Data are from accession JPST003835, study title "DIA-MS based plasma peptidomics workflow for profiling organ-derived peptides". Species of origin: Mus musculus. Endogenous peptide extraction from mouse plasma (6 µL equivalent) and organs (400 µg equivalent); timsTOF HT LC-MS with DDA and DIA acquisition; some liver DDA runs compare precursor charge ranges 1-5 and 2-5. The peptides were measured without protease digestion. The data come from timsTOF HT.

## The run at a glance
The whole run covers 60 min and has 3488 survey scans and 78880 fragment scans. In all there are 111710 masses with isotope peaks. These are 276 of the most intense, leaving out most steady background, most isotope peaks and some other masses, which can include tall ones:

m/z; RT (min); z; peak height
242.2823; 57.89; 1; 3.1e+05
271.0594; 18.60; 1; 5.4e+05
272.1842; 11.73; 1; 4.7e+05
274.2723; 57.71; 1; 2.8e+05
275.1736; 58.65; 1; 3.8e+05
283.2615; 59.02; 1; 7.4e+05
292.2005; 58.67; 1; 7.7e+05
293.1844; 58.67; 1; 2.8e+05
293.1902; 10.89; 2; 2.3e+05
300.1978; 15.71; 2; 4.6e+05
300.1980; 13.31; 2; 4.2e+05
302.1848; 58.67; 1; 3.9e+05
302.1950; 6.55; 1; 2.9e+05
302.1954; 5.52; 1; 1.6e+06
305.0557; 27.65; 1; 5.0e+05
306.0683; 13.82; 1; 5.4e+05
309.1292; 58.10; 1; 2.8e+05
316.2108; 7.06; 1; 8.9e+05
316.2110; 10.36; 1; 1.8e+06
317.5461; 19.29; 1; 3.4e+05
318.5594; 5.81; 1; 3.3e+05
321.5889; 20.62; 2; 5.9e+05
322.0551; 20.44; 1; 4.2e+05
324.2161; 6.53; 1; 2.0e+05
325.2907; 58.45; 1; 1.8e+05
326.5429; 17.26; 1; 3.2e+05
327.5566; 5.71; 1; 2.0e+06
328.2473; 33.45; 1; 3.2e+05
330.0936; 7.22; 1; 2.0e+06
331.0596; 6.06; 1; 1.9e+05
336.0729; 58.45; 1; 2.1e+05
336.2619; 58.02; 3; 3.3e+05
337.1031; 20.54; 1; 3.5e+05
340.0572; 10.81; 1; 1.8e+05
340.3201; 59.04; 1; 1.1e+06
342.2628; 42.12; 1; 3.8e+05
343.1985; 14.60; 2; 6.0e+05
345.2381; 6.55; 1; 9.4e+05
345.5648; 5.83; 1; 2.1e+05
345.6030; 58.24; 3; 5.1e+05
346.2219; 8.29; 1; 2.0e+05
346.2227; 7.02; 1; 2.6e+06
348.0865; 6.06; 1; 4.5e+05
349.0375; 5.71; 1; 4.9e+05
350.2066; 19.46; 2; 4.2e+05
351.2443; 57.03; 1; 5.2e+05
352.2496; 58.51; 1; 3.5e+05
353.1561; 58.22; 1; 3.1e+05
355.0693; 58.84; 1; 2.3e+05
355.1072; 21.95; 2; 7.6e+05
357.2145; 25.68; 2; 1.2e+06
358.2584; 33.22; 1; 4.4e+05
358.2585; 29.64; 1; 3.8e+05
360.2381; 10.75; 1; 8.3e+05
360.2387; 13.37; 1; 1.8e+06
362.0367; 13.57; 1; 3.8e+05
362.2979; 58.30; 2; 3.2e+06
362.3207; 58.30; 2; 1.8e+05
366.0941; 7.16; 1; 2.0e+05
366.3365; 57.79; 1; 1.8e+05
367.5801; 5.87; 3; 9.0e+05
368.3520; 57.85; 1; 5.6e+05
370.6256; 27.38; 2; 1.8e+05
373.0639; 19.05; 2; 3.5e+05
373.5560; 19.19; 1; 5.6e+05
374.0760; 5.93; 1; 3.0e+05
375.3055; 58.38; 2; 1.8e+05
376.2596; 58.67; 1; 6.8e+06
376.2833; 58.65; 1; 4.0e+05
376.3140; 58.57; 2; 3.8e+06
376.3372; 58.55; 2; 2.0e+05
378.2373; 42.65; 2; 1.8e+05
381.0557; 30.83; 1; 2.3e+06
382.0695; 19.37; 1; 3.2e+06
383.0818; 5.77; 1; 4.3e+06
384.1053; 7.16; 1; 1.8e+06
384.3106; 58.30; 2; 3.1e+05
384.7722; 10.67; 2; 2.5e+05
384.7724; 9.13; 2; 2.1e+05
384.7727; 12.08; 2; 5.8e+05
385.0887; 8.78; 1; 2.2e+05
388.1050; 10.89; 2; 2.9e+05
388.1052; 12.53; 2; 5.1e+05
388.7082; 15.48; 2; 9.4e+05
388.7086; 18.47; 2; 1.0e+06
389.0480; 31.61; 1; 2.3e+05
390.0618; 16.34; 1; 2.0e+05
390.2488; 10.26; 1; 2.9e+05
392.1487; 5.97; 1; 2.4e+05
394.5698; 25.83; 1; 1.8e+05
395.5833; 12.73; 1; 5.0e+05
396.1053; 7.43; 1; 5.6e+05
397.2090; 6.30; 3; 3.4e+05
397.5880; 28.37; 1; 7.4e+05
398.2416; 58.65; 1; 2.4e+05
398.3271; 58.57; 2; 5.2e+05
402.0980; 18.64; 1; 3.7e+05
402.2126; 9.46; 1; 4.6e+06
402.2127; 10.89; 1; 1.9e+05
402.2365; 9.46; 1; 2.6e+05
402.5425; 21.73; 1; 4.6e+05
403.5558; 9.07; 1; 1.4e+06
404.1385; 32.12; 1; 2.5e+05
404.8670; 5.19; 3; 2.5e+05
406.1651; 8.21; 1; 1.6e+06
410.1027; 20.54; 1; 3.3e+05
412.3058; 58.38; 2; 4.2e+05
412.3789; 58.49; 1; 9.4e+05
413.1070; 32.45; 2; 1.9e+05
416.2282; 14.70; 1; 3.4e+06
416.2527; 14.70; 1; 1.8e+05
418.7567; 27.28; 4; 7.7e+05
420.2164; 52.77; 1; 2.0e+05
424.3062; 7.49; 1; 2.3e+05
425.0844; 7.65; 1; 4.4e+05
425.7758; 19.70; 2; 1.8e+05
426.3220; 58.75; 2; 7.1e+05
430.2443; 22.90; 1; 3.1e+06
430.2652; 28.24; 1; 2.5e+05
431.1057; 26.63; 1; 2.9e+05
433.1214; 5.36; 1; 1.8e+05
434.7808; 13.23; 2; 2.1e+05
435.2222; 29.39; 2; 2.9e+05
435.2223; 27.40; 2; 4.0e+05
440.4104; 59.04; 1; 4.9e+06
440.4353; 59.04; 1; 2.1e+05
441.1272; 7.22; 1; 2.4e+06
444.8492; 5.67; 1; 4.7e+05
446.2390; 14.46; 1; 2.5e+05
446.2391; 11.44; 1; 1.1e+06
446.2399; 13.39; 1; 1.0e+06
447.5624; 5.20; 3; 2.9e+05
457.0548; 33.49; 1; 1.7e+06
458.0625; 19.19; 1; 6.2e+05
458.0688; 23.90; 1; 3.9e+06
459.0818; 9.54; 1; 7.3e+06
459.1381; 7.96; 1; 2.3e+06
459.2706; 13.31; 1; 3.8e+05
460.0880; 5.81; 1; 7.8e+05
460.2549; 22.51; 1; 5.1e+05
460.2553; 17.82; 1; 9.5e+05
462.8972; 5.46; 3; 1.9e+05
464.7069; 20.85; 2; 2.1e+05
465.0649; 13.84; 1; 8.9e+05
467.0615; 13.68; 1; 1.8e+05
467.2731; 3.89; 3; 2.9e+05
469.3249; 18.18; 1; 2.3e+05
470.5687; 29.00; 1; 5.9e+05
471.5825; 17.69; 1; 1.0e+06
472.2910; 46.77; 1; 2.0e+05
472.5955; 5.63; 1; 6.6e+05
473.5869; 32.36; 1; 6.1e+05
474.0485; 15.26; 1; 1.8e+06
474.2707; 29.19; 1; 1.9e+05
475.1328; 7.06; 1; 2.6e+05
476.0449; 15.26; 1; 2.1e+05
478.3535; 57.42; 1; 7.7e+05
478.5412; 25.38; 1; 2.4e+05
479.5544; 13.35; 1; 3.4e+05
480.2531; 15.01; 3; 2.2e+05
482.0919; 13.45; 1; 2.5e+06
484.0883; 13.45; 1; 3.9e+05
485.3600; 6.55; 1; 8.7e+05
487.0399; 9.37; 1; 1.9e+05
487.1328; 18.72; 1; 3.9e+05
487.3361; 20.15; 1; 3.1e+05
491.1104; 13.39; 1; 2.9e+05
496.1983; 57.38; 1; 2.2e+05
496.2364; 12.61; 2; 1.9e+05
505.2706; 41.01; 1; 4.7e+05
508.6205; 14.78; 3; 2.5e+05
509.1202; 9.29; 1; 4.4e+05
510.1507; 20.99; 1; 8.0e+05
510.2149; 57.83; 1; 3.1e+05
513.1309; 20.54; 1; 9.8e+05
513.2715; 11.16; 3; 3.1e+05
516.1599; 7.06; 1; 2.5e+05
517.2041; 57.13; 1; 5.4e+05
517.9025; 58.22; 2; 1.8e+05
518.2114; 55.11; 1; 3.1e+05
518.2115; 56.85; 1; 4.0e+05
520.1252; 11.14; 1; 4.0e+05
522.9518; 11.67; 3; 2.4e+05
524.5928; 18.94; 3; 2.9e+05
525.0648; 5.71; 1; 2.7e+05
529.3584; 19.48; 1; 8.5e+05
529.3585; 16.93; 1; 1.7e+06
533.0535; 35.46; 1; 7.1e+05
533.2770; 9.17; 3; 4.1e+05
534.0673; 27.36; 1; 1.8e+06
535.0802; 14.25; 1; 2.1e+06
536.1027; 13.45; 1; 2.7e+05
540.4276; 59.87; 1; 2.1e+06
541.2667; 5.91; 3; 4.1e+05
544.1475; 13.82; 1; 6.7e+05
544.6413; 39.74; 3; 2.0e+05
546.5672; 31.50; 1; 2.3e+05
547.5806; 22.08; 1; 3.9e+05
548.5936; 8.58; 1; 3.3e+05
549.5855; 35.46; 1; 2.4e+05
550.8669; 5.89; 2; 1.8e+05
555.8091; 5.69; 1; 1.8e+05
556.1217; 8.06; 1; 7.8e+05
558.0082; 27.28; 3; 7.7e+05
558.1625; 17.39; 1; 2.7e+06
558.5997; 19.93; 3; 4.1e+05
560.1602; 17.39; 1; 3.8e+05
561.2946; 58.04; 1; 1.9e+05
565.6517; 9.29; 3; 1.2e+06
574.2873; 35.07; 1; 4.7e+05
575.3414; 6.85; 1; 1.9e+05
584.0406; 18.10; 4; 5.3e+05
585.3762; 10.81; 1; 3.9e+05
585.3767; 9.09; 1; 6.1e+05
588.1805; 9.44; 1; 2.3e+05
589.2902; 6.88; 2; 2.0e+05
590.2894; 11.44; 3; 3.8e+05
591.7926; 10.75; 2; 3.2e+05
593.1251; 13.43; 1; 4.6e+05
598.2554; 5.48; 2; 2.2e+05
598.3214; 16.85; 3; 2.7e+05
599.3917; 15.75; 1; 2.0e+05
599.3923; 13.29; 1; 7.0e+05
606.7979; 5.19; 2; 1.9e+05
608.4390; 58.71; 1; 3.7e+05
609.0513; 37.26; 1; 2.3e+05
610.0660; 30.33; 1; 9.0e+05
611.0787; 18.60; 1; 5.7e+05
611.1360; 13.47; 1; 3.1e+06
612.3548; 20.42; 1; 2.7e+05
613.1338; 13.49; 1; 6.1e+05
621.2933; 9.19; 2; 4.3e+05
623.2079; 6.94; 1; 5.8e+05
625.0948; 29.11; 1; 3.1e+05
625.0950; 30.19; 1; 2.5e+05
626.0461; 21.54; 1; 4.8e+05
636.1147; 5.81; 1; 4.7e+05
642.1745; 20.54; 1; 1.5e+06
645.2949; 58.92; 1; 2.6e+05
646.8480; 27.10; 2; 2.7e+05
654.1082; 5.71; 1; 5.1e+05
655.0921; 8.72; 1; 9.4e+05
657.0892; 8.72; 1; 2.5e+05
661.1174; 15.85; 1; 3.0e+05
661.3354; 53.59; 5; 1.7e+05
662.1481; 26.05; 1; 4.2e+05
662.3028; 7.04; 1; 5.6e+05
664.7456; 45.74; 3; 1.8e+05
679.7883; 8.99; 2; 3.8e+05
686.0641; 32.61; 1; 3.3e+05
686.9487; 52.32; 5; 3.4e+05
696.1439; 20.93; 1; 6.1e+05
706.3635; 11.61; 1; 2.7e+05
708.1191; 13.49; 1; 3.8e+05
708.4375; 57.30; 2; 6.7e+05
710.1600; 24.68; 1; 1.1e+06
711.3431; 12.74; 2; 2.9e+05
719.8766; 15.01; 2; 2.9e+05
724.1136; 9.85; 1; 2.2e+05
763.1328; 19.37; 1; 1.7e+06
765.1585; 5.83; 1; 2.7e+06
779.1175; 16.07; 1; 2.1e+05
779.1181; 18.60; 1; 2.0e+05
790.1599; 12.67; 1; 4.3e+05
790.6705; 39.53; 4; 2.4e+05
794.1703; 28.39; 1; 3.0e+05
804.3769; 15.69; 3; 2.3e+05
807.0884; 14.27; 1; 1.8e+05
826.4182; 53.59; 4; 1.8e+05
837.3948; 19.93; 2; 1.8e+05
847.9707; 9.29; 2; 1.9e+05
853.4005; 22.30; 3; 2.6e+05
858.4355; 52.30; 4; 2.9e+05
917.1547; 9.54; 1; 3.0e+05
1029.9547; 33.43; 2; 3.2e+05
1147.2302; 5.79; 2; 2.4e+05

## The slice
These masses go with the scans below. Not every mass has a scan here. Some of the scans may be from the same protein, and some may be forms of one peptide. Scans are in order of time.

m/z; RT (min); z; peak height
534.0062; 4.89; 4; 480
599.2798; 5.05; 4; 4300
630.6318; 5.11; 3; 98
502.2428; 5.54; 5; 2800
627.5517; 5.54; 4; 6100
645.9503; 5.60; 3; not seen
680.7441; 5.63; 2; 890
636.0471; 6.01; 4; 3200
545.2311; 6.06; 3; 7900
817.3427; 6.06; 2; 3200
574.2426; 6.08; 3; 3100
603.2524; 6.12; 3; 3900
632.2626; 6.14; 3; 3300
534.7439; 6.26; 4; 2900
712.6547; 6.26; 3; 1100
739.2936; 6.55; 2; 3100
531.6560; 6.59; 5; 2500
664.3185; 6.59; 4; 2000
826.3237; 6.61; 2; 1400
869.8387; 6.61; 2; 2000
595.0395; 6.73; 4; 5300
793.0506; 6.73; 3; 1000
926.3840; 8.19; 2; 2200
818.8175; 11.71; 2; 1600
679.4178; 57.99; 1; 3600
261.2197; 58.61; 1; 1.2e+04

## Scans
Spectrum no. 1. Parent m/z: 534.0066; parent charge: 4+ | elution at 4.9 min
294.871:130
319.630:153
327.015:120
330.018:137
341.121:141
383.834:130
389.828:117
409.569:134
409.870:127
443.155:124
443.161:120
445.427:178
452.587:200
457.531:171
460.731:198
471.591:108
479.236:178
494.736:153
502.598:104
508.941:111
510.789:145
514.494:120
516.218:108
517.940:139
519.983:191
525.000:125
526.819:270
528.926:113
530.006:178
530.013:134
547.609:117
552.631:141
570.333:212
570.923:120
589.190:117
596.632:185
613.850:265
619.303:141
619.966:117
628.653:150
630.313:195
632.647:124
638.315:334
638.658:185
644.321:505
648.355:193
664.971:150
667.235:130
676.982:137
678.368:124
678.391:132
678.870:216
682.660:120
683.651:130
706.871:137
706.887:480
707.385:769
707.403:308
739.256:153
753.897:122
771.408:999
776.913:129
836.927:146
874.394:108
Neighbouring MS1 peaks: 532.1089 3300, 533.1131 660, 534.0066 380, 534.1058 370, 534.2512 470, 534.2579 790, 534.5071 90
Leading candidate: SDGSNMEGESSYSKRKKSR - 99%
Source protein: Seminal vesicle secretory protein 4 (Svs4, P18419)
Peak identities: 409.569 (y10 3+), 443.155 (b5-H2O), 452.587 (y11 3+), 471.591 (y12 3+), 526.819 (y8 2+), 570.333 (y9 2+), 613.850 (y10 2+), 644.321 (y17 3+), 678.368 (y11 2+), 682.660 (y18 3+), 706.887 (y12 2+), 707.385 (y12 2+ iso1), 771.408 (y13 2+), 836.927 (y14 2+)

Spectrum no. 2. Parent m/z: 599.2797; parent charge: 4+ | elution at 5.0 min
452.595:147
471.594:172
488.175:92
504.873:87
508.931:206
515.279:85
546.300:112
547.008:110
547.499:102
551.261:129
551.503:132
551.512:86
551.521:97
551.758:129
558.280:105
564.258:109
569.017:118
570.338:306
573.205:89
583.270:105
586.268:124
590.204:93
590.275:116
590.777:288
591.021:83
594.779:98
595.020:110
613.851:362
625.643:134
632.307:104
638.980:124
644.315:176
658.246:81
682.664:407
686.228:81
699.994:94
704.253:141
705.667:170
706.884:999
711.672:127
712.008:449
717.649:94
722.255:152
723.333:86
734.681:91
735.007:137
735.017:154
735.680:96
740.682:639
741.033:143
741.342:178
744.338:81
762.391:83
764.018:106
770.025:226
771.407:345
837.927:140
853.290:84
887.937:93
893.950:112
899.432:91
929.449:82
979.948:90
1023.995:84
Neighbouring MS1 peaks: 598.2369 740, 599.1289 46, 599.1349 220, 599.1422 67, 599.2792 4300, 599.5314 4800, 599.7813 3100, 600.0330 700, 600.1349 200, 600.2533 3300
Relative to scan 1, this peptide measures about 261.09 Da heavier. Shared peaks include that scan's y9 2+, y10 2+, y12 2+, y12 3+, y13 2+, y17 3+ and y18 3+.
Leading candidate: SSSSDGSNMEGESSYSKRKKSR - 90%
Source protein: Seminal vesicle secretory protein 4 (Svs4, P18419)
Peak identities: 471.594 (y12 3+), 558.280 (y14 3+), 570.338 (y9 2+), 590.204 (b7-H2O), 594.779 (precursor-H2O 4+), 595.020 (precursor-NH3 4+), 613.851 (y10 2+), 644.315 (y17 3+), 682.664 (y18 3+), 704.253 (b8-H2O), 706.884 (y12 2+), 711.672 (y19 3+), 722.255 (b8), 740.682 (y20 3+), 762.391 (y13-H2O 2+), 771.407 (y13 2+), 853.290 (b9), 893.950 (y15 2+)

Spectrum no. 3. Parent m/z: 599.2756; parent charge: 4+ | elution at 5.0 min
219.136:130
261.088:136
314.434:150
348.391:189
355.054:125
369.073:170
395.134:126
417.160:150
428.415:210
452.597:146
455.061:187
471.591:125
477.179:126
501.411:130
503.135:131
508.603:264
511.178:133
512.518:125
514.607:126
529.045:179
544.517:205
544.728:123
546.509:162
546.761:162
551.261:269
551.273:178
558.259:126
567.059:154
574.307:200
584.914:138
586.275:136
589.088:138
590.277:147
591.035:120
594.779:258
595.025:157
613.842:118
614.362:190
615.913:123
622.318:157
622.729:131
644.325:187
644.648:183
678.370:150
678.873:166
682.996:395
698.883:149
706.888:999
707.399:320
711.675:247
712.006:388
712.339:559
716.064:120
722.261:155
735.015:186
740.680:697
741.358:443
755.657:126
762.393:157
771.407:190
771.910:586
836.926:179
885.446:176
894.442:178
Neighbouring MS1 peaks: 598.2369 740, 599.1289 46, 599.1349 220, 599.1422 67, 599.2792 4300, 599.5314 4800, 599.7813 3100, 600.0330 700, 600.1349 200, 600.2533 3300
The same precursor as scan 2 and at about the same time. Recurring here: that scan's b8, y10 2+, y12 2+, y12 3+, y13 2+, y17 3+ and y19 3+.
Leading candidate: SSSSDGSNMEGESSYSKRKKSR - 90%
Source protein: Seminal vesicle secretory protein 4 (Svs4, P18419)
Peak identities: 471.591 (y12 3+), 514.607 (y13 3+), 594.779 (precursor-H2O 4+), 595.025 (precursor-NH3 4+), 613.842 (y10 2+), 644.325 (y17 3+), 678.370 (y11 2+), 678.873 (y11 2+ iso1), 706.888 (y12 2+), 711.675 (y19 3+), 712.006 (y19 3+ iso1), 712.339 (y19 3+ iso2), 722.261 (b8), 740.680 (b21 3+), 762.393 (y13-H2O 2+), 771.407 (y13 2+), 836.926 (y14 2+), 885.446 (y15-NH3 2+)

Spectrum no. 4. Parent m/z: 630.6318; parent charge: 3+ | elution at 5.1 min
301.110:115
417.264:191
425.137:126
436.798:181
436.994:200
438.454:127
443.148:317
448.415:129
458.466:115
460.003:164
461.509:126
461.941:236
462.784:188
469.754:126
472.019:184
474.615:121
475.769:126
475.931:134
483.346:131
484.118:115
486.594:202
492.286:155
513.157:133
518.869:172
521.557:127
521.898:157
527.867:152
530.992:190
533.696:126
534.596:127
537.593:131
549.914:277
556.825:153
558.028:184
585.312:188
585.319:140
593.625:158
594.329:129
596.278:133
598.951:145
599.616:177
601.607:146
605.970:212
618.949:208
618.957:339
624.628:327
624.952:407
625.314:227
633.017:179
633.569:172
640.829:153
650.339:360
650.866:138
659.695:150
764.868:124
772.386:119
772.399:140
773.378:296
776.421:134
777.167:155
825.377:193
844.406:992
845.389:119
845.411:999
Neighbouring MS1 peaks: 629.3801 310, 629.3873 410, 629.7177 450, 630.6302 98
Leading candidate: SDGSNMEGESSYSKRKK - 80%
Source protein: Seminal vesicle secretory protein 4 (Svs4, P18419), if the peptide is right
Peak identities: 443.148 (b5-H2O), 492.286 (y8 2+), 585.319 (y10 2+), 624.628 (precursor-H2O 3+), 624.952 (precursor-NH3 3+), 640.829 (y11-H2O 2+), 772.386 (y13 2+), 844.406 (y15 2+)

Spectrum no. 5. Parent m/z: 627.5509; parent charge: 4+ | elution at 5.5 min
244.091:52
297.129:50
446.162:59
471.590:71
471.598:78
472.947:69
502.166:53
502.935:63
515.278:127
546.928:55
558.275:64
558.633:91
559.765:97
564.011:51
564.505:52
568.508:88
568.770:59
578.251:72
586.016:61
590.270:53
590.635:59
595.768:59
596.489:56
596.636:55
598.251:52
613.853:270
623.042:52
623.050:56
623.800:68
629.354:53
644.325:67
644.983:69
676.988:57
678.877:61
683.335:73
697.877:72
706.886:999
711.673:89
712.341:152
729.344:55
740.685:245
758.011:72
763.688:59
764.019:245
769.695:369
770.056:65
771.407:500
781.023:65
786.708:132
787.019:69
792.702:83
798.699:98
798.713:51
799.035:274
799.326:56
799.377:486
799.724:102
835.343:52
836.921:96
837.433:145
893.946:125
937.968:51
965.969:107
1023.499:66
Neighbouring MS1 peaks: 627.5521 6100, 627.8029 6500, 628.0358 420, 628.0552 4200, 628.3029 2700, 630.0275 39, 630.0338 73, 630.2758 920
Compared with scan 2, this peptide measures about 113.08 Da heavier. Shared peaks include that scan's y10 2+, y12 2+, y12 3+, y13 2+, y15 2+, y17 3+, y19 3+ and y20 3+. Shifted by that mass: that scan's b8 to 835.343 (b9 here).
Leading candidate: ISSSSDGSNMEGESSYSKRKKSR - 99%
Source protein: Seminal vesicle secretory protein 4 (Svs4, P18419)
Peak identities: 471.590 (y12 3+), 613.853 (y10 2+), 623.050 (precursor-H2O 4+), 644.325 (y17 3+), 697.877 (y12-H2O 2+), 706.886 (y12 2+), 711.673 (y19 3+), 740.685 (y20 3+), 769.695 (y21 3+), 771.407 (y13 2+), 798.699 (y22 3+), 799.035 (y22 3+ iso1), 835.343 (b9), 836.921 (y14 2+), 893.946 (y15 2+), 965.969 (y17 2+), 1023.499 (y18 2+)

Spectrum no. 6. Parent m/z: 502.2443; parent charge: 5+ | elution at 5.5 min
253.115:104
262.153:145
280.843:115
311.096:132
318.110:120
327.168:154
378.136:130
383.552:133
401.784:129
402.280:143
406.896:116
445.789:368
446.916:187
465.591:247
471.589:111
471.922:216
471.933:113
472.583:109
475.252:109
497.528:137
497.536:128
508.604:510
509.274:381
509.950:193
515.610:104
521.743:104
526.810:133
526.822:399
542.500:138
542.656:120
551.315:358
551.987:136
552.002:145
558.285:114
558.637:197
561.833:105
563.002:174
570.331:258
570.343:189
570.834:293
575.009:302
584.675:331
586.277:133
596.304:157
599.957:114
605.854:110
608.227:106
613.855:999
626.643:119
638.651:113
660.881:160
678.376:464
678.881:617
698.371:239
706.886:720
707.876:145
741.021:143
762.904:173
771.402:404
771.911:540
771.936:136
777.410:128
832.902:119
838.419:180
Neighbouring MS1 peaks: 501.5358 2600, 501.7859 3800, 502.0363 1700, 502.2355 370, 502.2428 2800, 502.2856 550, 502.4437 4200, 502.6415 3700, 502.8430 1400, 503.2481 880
Same neutral mass as scan 5, in a different charge state and at about the same time. Shared peaks include scan 5's y10 2+, y12 2+, y12 3+ and y13 2+.
Leading candidate: ISSSSDGSNMEGESSYSKRKKSR - 90%
Source protein: Seminal vesicle secretory protein 4 (Svs4, P18419)
Peak identities: 262.153 (y2), 471.589 (y12 3+), 526.822 (y8 2+), 558.285 (y14 3+), 561.833 (y9-NH3 2+), 570.331 (y9 2+), 570.834 (y9 2+ iso1), 596.304 (y15 3+), 613.855 (y10 2+), 678.376 (y11 2+), 678.881 (y11 2+ iso1), 698.371 (y12-NH3 2+), 706.886 (y12 2+), 762.904 (y13-NH3 2+), 771.402 (y13 2+)

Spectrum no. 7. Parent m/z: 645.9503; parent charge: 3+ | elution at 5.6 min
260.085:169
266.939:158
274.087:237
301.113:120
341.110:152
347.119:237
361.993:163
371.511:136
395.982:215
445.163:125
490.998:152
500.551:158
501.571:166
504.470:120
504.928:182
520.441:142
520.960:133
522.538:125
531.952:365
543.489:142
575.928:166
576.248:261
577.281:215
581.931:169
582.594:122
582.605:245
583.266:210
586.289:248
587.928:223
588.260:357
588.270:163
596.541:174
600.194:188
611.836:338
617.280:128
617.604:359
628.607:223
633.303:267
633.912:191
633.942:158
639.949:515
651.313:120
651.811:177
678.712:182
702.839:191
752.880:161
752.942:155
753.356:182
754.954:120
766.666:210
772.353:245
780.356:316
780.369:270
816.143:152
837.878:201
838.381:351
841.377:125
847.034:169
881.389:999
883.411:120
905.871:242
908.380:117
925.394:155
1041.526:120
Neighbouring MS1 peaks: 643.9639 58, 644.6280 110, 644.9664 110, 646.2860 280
Leading candidate: SSSDGSNMEGESSYSKRK - 90%
Source protein: Seminal vesicle secretory protein 4 (Svs4, P18419)
Peak identities: 577.281 (y10-NH3 2+), 587.928 (y16 3+), 588.260 (y16 3+ iso1), 639.949 (precursor-H2O 3+), 651.313 (y11 2+), 651.811 (y11 2+ iso1), 780.356 (y14 2+), 837.878 (y15 2+), 838.381 (y15 2+ iso1), 881.389 (y16 2+), 1041.526 (y9)

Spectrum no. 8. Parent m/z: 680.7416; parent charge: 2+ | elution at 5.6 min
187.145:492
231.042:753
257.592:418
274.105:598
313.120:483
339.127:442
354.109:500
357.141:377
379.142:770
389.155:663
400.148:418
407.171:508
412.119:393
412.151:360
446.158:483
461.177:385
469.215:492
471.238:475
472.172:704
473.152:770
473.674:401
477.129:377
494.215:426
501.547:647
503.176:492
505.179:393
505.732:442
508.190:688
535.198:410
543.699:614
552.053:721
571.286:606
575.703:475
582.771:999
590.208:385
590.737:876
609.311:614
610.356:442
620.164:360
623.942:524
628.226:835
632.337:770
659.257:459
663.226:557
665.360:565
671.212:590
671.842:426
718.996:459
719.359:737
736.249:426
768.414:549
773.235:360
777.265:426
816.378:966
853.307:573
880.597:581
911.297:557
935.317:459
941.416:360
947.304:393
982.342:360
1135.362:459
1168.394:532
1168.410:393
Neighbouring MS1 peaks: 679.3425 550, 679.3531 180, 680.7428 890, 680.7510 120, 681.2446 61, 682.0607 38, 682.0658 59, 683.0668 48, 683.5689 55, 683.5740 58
Leading candidate: SSSSDGSNMEGESS - 60%
Source protein: Seminal vesicle secretory protein 4 (Svs4, P18419), if the peptide is right
Peak identities: 446.158 (b5-H2O), 503.176 (b6-H2O), 508.190 (y5), 590.208 (b7-H2O), 736.249 (y7-NH3), 853.307 (b9), 982.342 (b10), 1168.410 (b12)

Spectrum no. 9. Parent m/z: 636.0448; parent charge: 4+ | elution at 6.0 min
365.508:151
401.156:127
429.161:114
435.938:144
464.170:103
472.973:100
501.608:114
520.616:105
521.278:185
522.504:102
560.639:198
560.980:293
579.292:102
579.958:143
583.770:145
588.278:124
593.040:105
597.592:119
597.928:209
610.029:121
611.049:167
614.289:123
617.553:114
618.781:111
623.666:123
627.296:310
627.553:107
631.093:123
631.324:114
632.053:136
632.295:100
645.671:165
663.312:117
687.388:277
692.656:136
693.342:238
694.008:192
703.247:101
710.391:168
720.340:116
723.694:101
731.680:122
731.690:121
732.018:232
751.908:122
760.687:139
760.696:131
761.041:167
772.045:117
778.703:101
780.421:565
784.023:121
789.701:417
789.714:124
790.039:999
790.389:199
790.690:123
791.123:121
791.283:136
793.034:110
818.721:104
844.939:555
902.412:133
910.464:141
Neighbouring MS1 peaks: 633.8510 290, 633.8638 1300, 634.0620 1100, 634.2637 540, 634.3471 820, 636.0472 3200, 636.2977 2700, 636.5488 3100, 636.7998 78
Compared with scan 2, the neutral mass is about 147.06 Da heavier. Shifted by that mass, divided by the ion's charge: scan 2's y10 2+ to 687.388 (y11 2+ here), y12 2+ to 780.421 (y13 2+ here), y12 3+ to 520.616 (y13 3+ here), y13 2+ to 844.939 (y14 2+ here), y17 3+ to 693.342 (y18 3+ here).
Leading candidate: SSSSDGSNMEGESSYSKRKKSRF - 90%
Source protein: Seminal vesicle secretory protein 4 (Svs4, P18419)
Peak identities: 501.608 (y12 3+), 520.616 (y13 3+), 614.289 (y22 4+), 687.388 (y11 2+), 693.342 (y18 3+), 731.680 (y19 3+), 732.018 (y19 3+ iso1), 751.908 (y12 2+), 760.696 (y20 3+), 780.421 (y13 2+), 789.701 (y21 3+), 790.039 (y21 3+ iso1), 818.721 (y22 3+), 844.939 (y14 2+), 910.464 (y15 2+)

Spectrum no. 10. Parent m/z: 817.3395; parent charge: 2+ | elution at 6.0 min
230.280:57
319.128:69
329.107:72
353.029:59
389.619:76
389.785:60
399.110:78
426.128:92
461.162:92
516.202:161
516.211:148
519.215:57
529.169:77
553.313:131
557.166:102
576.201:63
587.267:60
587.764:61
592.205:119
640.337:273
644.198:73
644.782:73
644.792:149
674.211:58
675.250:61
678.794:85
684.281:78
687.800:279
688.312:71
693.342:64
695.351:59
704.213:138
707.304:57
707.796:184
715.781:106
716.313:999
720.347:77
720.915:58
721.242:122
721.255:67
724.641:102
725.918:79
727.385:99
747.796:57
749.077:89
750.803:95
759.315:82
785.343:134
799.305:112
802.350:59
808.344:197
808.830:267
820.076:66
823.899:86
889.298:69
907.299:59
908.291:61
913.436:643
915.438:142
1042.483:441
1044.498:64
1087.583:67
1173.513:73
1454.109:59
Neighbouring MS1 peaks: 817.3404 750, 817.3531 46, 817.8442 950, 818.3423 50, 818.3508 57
Leading candidate: SDGSNMEGESSYSKR - 99%
Source protein: Seminal vesicle secretory protein 4 (Svs4, P18419)
Peak identities: 329.107 (b4-H2O), 461.162 (b5), 553.313 (y4), 587.267 (y10 2+), 587.764 (y10 2+ iso1), 592.205 (b6), 640.337 (y5), 678.794 (y12-H2O 2+), 687.800 (y12 2+), 704.213 (b7-NH3), 707.304 (y13-H2O 2+), 707.796 (y13-NH3 2+), 716.313 (y13 2+), 721.242 (b7), 727.385 (y6), 808.344 (precursor-H2O 2+), 808.830 (precursor-NH3 2+), 889.298 (b9-H2O), 907.299 (b9), 913.436 (y8), 1042.483 (y9), 1173.513 (y10)

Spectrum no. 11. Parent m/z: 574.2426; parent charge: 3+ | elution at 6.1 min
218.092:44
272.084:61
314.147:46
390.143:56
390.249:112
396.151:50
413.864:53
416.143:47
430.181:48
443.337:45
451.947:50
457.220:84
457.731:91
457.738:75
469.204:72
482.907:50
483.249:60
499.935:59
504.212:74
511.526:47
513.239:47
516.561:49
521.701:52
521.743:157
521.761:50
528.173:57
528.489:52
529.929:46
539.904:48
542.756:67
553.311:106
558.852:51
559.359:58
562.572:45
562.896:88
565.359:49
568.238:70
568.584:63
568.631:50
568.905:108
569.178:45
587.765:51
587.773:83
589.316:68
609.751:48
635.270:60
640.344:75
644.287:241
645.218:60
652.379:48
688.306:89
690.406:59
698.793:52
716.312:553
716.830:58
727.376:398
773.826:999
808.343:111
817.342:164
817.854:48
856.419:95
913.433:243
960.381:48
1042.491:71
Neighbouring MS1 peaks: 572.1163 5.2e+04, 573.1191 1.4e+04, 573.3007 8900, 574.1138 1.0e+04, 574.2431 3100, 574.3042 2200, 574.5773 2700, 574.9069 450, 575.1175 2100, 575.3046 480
Against scan 10, the neutral mass is about 87.04 Da heavier. The peaks in common include scan 10's y4, y5, y6, y8, y9 and y13 2+.
Leading candidate: SSDGSNMEGESSYSKR - 99%
Source protein: Seminal vesicle secretory protein 4 (Svs4, P18419)
Peak identities: 272.084 (b3-H2O), 390.143 (int. GSNM), 390.249 (y3), 416.143 (b5-H2O), 457.220 (y8 2+), 513.239 (y9-NH3 2+), 521.743 (y9 2+), 553.311 (y4), 568.238 (precursor-H2O 3+), 640.344 (y5), 644.287 (y11 2+), 716.312 (y13 2+), 727.376 (y6), 773.826 (y14 2+), 808.343 (y15-H2O 2+), 817.342 (y15 2+), 856.419 (y7), 913.433 (y8), 1042.491 (y9)

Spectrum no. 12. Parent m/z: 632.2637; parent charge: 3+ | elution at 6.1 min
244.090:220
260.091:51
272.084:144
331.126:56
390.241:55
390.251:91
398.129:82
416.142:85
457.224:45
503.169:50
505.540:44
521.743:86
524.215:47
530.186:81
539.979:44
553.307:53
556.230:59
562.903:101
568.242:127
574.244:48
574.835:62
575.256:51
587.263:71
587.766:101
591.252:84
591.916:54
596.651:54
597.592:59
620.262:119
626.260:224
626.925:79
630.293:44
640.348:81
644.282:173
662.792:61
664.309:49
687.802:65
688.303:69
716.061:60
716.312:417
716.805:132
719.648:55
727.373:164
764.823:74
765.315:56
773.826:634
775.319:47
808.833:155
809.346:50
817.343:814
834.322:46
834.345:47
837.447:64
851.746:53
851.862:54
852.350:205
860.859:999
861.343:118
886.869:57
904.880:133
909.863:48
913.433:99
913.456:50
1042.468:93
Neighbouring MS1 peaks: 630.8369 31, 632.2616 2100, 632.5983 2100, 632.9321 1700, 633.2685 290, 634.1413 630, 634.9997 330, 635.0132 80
Compared with scan 11, this peptide measures about 174.06 Da heavier. Recurring here: that scan's y6, y8, y8 2+, y9 2+, y11 2+, y13 2+, y14 2+ and y15 2+.
Leading candidate: SSSSDGSNMEGESSYSKR - 99%
Source protein: Seminal vesicle secretory protein 4 (Svs4, P18419)
Peak identities: 244.090 (b3-H2O), 331.126 (b4-H2O), 390.251 (y3), 457.224 (y8 2+), 503.169 (b6-H2O), 521.743 (y9 2+), 553.307 (y4), 574.244 (y16 3+), 587.263 (y10 2+), 587.766 (y10 2+ iso1), 626.260 (precursor-H2O 3+), 640.348 (y5), 644.282 (y11 2+), 687.802 (y12 2+), 688.303 (y12 2+ iso1), 716.312 (y13 2+), 727.373 (y6), 764.823 (y14-H2O 2+), 765.315 (y14-NH3 2+), 773.826 (y14 2+), 808.833 (y15-NH3 2+), 817.343 (y15 2+), 851.862 (y16-H2O 2+), 852.350 (y16-NH3 2+), 860.859 (y16 2+), 913.433 (y8)

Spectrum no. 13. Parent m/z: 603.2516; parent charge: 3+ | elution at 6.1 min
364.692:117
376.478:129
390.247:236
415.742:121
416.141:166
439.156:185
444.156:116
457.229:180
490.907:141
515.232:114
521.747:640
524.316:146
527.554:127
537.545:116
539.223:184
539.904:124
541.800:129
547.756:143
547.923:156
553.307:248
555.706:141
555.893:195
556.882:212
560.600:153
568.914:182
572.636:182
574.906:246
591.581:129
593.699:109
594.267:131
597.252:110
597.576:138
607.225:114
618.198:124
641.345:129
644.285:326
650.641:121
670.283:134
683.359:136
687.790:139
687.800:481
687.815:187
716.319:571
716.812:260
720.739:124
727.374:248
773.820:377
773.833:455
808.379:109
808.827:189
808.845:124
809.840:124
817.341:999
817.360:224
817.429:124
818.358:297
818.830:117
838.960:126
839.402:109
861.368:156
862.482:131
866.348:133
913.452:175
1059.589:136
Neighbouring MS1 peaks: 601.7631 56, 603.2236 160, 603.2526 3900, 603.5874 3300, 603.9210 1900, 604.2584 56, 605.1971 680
Against scan 11, the neutral mass is about 87.03 Da heavier. Recurring here: that scan's y6, y8, y8 2+, y9 2+, y11 2+, y13 2+, y14 2+ and y15 2+.
Leading candidate: SSSDGSNMEGESSYSKR - 99%
Source protein: Seminal vesicle secretory protein 4 (Svs4, P18419)
Peak identities: 390.247 (y3), 416.141 (b5-H2O), 457.229 (y8 2+), 521.747 (y9 2+), 553.307 (y4), 597.252 (precursor-H2O 3+), 597.576 (precursor-NH3 3+), 618.198 (b7-NH3), 644.285 (y11 2+), 687.800 (y12 2+), 716.319 (y13 2+), 727.374 (y6), 773.820 (y14 2+), 808.827 (y15-NH3 2+), 817.341 (y15 2+), 839.402 (y7-NH3), 913.452 (y8)

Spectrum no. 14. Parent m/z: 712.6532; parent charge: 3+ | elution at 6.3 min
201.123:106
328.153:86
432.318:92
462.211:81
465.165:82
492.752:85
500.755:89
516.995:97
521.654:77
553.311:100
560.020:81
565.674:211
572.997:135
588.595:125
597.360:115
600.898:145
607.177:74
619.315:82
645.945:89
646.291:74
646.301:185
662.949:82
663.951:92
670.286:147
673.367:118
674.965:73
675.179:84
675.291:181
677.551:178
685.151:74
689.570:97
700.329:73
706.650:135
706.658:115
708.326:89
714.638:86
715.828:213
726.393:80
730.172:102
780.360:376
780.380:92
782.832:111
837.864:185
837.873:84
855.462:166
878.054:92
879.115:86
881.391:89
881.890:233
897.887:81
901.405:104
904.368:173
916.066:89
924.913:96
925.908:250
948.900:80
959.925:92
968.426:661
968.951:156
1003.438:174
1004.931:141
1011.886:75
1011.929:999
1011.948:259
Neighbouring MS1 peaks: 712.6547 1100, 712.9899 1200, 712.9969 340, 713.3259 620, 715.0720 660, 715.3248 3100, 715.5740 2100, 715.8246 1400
Compared with scan 7, the neutral mass is about 200.11 Da heavier. Recurring here: that scan's y14 2+, y15 2+ and y16 2+.
Leading candidate: ISSSSDGSNMEGESSYSKRK - 90%
Source protein: Seminal vesicle secretory protein 4 (Svs4, P18419)
Peak identities: 201.123 (b2), 462.211 (b5), 492.752 (y8 2+), 645.945 (y18 3+), 674.965 (y19 3+), 706.650 (precursor-H2O 3+), 708.326 (y12 2+), 780.360 (y14 2+), 837.873 (y15 2+), 855.462 (y7), 881.391 (y16 2+), 924.913 (y17 2+), 959.925 (y18-NH3 2+), 968.426 (y18 2+), 1003.438 (y19-NH3 2+), 1011.929 (y19 2+)

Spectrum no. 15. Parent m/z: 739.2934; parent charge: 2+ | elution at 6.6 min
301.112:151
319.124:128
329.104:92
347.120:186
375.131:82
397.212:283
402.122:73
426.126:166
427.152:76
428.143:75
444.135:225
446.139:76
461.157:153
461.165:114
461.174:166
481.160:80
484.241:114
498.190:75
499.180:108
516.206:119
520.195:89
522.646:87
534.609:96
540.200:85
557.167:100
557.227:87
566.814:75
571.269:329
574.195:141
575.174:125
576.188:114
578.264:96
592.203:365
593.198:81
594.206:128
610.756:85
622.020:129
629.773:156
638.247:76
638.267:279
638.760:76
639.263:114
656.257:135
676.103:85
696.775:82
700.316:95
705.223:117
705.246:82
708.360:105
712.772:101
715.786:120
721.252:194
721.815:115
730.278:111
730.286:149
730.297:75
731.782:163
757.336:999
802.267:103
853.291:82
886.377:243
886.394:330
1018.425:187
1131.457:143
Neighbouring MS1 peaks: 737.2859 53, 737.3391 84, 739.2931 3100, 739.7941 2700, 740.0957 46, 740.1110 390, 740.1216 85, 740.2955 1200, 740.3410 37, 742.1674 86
Compared with scan 10, the neutral mass is about 156.09 Da lighter. The peaks in common include that scan's b5, b6 and b7. Moved by the same mass, divided by the ion's charge: that scan's y4 to 397.212 (y3 here), y5 to 484.241 (y4 here), y8 to 757.336 (y7 here), y9 to 886.377 (y8 here), y13 2+ to 638.267 (y12 2+ here).
Leading candidate: SDGSNMEGESSYSK - 99%
Source protein: Seminal vesicle secretory protein 4 (Svs4, P18419)
Peak identities: 319.124 (a4), 329.104 (b4-H2O), 347.120 (b4), 375.131 (int. NME), 397.212 (y3), 444.135 (b5-NH3), 461.165 (b5), 484.241 (y4), 557.227 (y10-H2O 2+), 571.269 (y5), 574.195 (b6-H2O), 575.174 (b6-NH3), 592.203 (b6), 638.267 (y12 2+), 700.316 (y6), 721.252 (b7), 730.286 (precursor-H2O 2+), 757.336 (y7), 886.377 (y8), 1131.457 (y10)

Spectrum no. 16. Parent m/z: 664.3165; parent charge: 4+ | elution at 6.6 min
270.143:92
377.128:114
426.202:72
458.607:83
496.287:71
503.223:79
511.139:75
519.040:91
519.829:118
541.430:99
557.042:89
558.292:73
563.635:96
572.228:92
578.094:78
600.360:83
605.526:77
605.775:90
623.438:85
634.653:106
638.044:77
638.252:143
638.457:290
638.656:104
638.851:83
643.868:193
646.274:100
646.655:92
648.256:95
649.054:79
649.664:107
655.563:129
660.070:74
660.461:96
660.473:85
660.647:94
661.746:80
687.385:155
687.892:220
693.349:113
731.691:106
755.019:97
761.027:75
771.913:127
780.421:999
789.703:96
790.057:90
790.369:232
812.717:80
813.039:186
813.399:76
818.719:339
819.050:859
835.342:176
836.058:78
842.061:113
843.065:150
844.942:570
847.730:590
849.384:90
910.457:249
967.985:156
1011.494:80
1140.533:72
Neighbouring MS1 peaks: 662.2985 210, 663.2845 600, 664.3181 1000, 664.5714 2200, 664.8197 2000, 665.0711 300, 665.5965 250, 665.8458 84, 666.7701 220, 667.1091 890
Against scan 9, this peptide measures about 113.09 Da heavier. Recurring here: that scan's y11 2+, y13 2+, y14 2+, y15 2+, y18 3+, y19 3+, y21 3+ and y22 3+.
Leading candidate: ISSSSDGSNMEGESSYSKRKKSRF - 99%
Source protein: Seminal vesicle secretory protein 4 (Svs4, P18419)
Peak identities: 270.143 (b3-H2O), 563.635 (y14 3+), 600.360 (y9 2+), 643.868 (y10 2+), 660.070 (precursor-NH3 4+), 687.385 (y11 2+), 687.892 (y11 2+ iso1), 693.349 (y18 3+), 731.691 (y19 3+), 771.913 (y13-NH3 2+), 780.421 (y13 2+), 789.703 (y21 3+), 818.719 (y22 3+), 819.050 (y22 3+ iso1), 835.342 (b9), 844.942 (y14 2+), 847.730 (y23 3+), 910.457 (y15 2+), 1140.533 (y20 2+)

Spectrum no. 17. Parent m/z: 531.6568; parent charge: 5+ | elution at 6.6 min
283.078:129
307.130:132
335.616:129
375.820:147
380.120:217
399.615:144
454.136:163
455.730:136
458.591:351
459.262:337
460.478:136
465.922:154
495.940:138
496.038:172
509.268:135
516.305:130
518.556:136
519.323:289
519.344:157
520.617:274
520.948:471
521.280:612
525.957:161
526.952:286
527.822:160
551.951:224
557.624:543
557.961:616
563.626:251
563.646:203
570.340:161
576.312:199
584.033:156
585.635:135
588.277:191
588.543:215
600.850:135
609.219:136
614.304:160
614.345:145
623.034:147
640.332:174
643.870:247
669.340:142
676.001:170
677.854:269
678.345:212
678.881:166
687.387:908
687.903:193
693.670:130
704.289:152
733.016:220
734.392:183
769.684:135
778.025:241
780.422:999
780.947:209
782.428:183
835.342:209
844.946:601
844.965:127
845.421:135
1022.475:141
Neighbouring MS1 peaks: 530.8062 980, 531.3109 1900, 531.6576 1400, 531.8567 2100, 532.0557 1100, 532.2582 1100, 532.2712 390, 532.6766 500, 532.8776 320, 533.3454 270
Same neutral mass as scan 16, at another charge and at about the same time. Shared peaks include scan 16's b9, y10 2+, y11 2+, y13 2+, y14 2+ and y14 3+.
Leading candidate: ISSSSDGSNMEGESSYSKRKKSRF - 60%
Source protein: Seminal vesicle secretory protein 4 (Svs4, P18419), if the peptide is right
Peak identities: 458.591 (y11 3+), 520.617 (y13 3+), 520.948 (y13 3+ iso1), 521.280 (y13 3+ iso2), 563.626 (y14 3+), 643.870 (y10 2+), 678.881 (y11-NH3 2+), 687.387 (y11 2+), 780.422 (y13 2+), 835.342 (b9), 844.946 (y14 2+)

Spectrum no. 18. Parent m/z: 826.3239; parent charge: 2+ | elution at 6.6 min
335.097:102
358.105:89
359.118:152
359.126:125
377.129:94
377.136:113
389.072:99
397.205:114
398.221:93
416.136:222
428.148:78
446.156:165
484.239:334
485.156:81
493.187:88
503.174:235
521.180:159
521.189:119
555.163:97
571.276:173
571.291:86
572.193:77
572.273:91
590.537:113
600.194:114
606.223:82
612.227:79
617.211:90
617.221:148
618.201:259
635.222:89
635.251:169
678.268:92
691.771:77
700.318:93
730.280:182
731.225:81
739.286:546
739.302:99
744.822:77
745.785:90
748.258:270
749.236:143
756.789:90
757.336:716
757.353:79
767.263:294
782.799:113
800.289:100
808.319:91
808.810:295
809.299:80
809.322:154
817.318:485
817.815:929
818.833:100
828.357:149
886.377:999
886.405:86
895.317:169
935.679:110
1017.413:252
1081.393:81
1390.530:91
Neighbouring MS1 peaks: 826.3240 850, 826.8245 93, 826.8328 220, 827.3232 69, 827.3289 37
Against scan 13, the neutral mass is about 156.10 Da lighter. Shifted by that mass, divided by the ion's charge: scan 13's y4 to 397.205 (y3 here), y6 to 571.276 (y5 here), y8 to 757.336 (y7 here), y15 2+ to 739.286 (y14 2+ here).
Leading candidate: SSSDGSNMEGESSYSK - 99%
Source protein: Seminal vesicle secretory protein 4 (Svs4, P18419)
Peak identities: 359.118 (b4-H2O), 377.129 (b4), 397.205 (y3), 416.136 (b5-H2O), 484.239 (y4), 493.187 (a6), 503.174 (b6-H2O), 521.180 (b6), 571.276 (y5), 617.221 (b7-H2O), 618.201 (b7-NH3), 635.222 (b7), 700.318 (y6), 730.280 (y14-H2O 2+), 739.286 (y14 2+), 748.258 (b8-H2O), 749.236 (b8-NH3), 757.336 (y7), 782.799 (y15 2+), 817.318 (precursor-H2O 2+), 817.815 (precursor-NH3 2+), 886.377 (y8), 895.317 (b9), 1017.413 (y9), 1390.530 (y13)

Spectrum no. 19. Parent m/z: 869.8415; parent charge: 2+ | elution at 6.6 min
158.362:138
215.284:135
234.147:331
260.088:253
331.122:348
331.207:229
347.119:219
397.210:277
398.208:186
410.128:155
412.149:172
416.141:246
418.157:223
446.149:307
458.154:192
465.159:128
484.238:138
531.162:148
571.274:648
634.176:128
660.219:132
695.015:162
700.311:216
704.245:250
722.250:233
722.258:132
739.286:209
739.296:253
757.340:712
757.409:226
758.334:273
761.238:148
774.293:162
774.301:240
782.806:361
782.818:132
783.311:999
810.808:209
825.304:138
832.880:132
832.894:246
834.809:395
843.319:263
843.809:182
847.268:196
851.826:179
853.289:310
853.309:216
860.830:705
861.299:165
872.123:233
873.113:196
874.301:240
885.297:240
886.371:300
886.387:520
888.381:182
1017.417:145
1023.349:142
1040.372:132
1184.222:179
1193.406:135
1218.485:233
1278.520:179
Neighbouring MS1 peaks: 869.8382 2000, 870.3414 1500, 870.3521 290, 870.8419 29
Relative to scan 18, the neutral mass is about 87.04 Da heavier. Shared peaks include scan 18's y4, y5, y6, y7, y8, y9, y14 2+ and y15 2+. Moved by the same mass: scan 18's b7 to 722.258 (b8 here).
Leading candidate: SSSSDGSNMEGESSYSK - 99%
Source protein: Seminal vesicle secretory protein 4 (Svs4, P18419)
Peak identities: 234.147 (y2), 260.088 (int. SDG), 331.122 (b4-H2O), 347.119 (int. SSDG), 397.210 (y3), 446.149 (b5-H2O), 484.238 (y4), 571.274 (y5), 700.311 (y6), 704.245 (b8-H2O), 722.258 (b8), 739.296 (y14 2+), 757.340 (y7), 774.293 (y15-NH3 2+), 782.806 (y15 2+), 825.304 (a9), 853.309 (b9), 860.830 (precursor-H2O 2+), 886.371 (y8), 1017.417 (y9), 1218.485 (y11)

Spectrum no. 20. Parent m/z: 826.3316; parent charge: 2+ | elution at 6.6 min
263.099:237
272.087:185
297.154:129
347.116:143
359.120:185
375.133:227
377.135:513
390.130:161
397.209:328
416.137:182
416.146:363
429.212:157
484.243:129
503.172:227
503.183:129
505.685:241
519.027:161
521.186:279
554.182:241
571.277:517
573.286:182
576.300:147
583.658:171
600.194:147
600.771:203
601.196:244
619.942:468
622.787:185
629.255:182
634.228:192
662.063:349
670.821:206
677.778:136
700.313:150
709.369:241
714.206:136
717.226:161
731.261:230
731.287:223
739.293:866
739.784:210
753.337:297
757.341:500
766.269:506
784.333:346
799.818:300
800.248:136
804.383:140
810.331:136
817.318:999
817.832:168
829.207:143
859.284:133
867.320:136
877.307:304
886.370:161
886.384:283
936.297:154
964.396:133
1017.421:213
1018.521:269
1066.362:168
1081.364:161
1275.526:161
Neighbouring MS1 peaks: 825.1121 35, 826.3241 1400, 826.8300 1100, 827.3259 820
Same precursor as scan 18 and at about the same time. Recurring here: that scan's y3, y4, y5, y6, y7, y8, y9 and y14 2+.
Leading candidate: SSSDGSNMEGESSYSK - 90%
Source protein: Seminal vesicle secretory protein 4 (Svs4, P18419)
Peak identities: 359.120 (b4-H2O), 375.133 (int. NME), 377.135 (b4), 397.209 (y3), 416.137 (b5-H2O), 484.243 (y4), 503.172 (b6-H2O), 521.186 (b6), 571.277 (y5), 629.255 (y12-H2O 2+), 700.313 (y6), 739.293 (y14 2+), 757.341 (y7), 766.269 (b8), 817.318 (precursor-H2O 2+), 877.307 (b9-H2O), 886.384 (y8), 1017.421 (y9), 1275.526 (y12)

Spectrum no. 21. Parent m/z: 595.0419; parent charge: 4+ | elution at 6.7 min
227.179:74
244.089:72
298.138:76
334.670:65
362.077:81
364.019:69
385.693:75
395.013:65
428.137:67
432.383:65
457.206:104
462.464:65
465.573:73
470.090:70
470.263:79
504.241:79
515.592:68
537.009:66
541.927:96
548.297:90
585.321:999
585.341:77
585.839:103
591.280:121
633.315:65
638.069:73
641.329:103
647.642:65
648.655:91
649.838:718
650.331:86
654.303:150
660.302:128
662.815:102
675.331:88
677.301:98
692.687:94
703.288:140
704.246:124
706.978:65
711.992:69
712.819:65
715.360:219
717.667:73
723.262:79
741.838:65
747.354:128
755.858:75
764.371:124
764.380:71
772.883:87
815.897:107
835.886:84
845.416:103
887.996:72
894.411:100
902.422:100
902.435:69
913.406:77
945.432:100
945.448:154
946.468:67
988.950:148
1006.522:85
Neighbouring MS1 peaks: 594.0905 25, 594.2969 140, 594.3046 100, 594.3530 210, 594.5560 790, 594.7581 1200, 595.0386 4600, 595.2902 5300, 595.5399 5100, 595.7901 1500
Leading candidate: IISSSSDGSNMEGESSYSKRKK - 90%
Source protein: Seminal vesicle secretory protein 4 (Svs4, P18419)
Peak identities: 227.179 (b2), 470.263 (b5-H2O), 548.297 (y9-NH3 2+), 585.321 (y10 2+), 641.329 (y11-NH3 2+), 649.838 (y11 2+), 715.360 (y12 2+), 717.667 (y20 3+), 747.354 (b8), 815.897 (y14 2+), 835.886 (y15-NH3 2+), 945.432 (y17 2+), 988.950 (y18 2+)

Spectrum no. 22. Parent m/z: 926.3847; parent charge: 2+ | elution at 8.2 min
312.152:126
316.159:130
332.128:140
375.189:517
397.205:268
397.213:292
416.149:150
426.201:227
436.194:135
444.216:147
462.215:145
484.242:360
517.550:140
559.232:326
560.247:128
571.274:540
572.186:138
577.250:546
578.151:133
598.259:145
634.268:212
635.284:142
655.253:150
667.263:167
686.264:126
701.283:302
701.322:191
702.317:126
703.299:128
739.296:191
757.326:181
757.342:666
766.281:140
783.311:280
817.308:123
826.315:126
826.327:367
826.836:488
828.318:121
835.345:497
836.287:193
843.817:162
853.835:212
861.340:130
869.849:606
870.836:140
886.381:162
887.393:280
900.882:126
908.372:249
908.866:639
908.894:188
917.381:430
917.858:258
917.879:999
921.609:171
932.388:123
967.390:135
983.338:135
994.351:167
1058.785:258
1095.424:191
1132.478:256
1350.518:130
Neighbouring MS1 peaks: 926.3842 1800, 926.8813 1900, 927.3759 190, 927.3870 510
Against scan 19, the neutral mass is about 113.09 Da heavier. The peaks in common include scan 19's y3, y4, y5, y7, y8 and y14 2+. Shifted by that mass: that scan's b8 to 835.345 (b9 here).
Leading candidate: ISSSSDGSNMEGESSYSK - 99%
Source protein: Seminal vesicle secretory protein 4 (Svs4, P18419)
Peak identities: 375.189 (b4), 397.205 (y3), 444.216 (b5-H2O), 462.215 (b5), 484.242 (y4), 559.232 (b6-H2O), 571.274 (y5), 577.250 (b6), 634.268 (b7), 703.299 (b8-H2O), 739.296 (y14 2+), 757.342 (y7), 817.308 (y16-H2O 2+), 826.327 (y16 2+), 826.836 (y16 2+ iso1), 835.345 (b9), 861.340 (y17-NH3 2+), 869.849 (y17 2+), 886.381 (y8), 917.381 (precursor-H2O 2+), 917.858 (precursor-NH3 2+), 1095.424 (b11), 1350.518 (b14-H2O)

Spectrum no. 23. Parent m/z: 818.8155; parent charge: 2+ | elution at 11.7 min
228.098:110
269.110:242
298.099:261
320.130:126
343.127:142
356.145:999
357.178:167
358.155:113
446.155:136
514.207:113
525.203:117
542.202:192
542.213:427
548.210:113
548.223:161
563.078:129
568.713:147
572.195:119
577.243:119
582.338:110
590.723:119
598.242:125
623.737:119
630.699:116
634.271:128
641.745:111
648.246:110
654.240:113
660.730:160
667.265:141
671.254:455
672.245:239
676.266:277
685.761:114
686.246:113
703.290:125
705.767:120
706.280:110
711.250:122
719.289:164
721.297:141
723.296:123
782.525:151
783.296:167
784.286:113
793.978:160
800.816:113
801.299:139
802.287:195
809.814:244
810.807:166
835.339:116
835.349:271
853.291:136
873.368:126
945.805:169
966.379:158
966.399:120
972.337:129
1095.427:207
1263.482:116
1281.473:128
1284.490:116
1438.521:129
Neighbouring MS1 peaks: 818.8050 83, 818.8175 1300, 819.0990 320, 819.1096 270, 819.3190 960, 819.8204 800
Relative to scan 22, this peptide measures about 215.14 Da lighter. The peaks in common include that scan's b6, b7, b9 and b11. Moved by the same mass: scan 22's y4 to 269.110 (y2 here), y5 to 356.145 (y3 here), y7 to 542.213 (y5 here), y8 to 671.254 (y6 here).
Leading candidate: ISSSSDGSNMEGESSY - 99%
Source protein: Seminal vesicle secretory protein 4 (Svs4, P18419)
Peak identities: 269.110 (y2), 356.145 (y3), 357.178 (b4-H2O), 542.213 (y5), 577.243 (b6), 634.271 (b7), 671.254 (y6), 703.290 (b8-H2O), 721.297 (b8), 784.286 (y7-H2O), 802.287 (y7), 809.814 (precursor-H2O 2+), 835.339 (b9), 966.379 (b10), 1095.427 (b11), 1263.482 (b13-H2O), 1281.473 (b13), 1438.521 (b15-NH3)

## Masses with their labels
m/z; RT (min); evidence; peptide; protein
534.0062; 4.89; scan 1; SDGSNMEGESSYSKRKKSR; Svs4
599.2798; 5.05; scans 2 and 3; SSSSDGSNMEGESSYSKRKKSR; Svs4
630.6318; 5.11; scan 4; SDGSNMEGESSYSKRKK (uncertain); Svs4, if the peptide is right
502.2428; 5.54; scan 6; ISSSSDGSNMEGESSYSKRKKSR; Svs4
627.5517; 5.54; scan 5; ISSSSDGSNMEGESSYSKRKKSR; Svs4
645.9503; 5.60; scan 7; SSSDGSNMEGESSYSKRK; Svs4
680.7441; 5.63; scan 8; SSSSDGSNMEGESS (uncertain); Svs4, if the peptide is right
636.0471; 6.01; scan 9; SSSSDGSNMEGESSYSKRKKSRF; Svs4
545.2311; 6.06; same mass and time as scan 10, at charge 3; SDGSNMEGESSYSKR; Svs4
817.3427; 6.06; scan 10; SDGSNMEGESSYSKR; Svs4
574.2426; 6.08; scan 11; SSDGSNMEGESSYSKR; Svs4
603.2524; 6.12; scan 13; SSSDGSNMEGESSYSKR; Svs4
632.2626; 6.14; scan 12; SSSSDGSNMEGESSYSKR; Svs4
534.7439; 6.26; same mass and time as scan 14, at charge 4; ISSSSDGSNMEGESSYSKRK; Svs4
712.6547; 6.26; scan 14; ISSSSDGSNMEGESSYSKRK; Svs4
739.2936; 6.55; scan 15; SDGSNMEGESSYSK; Svs4
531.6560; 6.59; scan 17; ISSSSDGSNMEGESSYSKRKKSRF (uncertain); Svs4, if the peptide is right
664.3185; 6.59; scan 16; ISSSSDGSNMEGESSYSKRKKSRF; Svs4
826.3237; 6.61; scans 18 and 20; SSSDGSNMEGESSYSK; Svs4
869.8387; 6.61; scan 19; SSSSDGSNMEGESSYSK; Svs4
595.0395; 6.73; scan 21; IISSSSDGSNMEGESSYSKRKK; Svs4
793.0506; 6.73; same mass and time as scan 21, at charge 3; IISSSSDGSNMEGESSYSKRKK; Svs4
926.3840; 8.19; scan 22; ISSSSDGSNMEGESSYSK; Svs4
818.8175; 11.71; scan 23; ISSSSDGSNMEGESSY; Svs4
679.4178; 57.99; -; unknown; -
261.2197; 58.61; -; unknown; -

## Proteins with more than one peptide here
- Scans 1, 2, 3, 5, 6, 7, 9, 10, 11, 12, 13, 14, 15, 16, 18, 19, 20, 21, 22 and 23: 17 peptides of Seminal vesicle secretory protein 4 (Svs4, P18419). These scans cover residues 83-107 of its 113 residues. Scans 4, 8 and 17 may belong here too.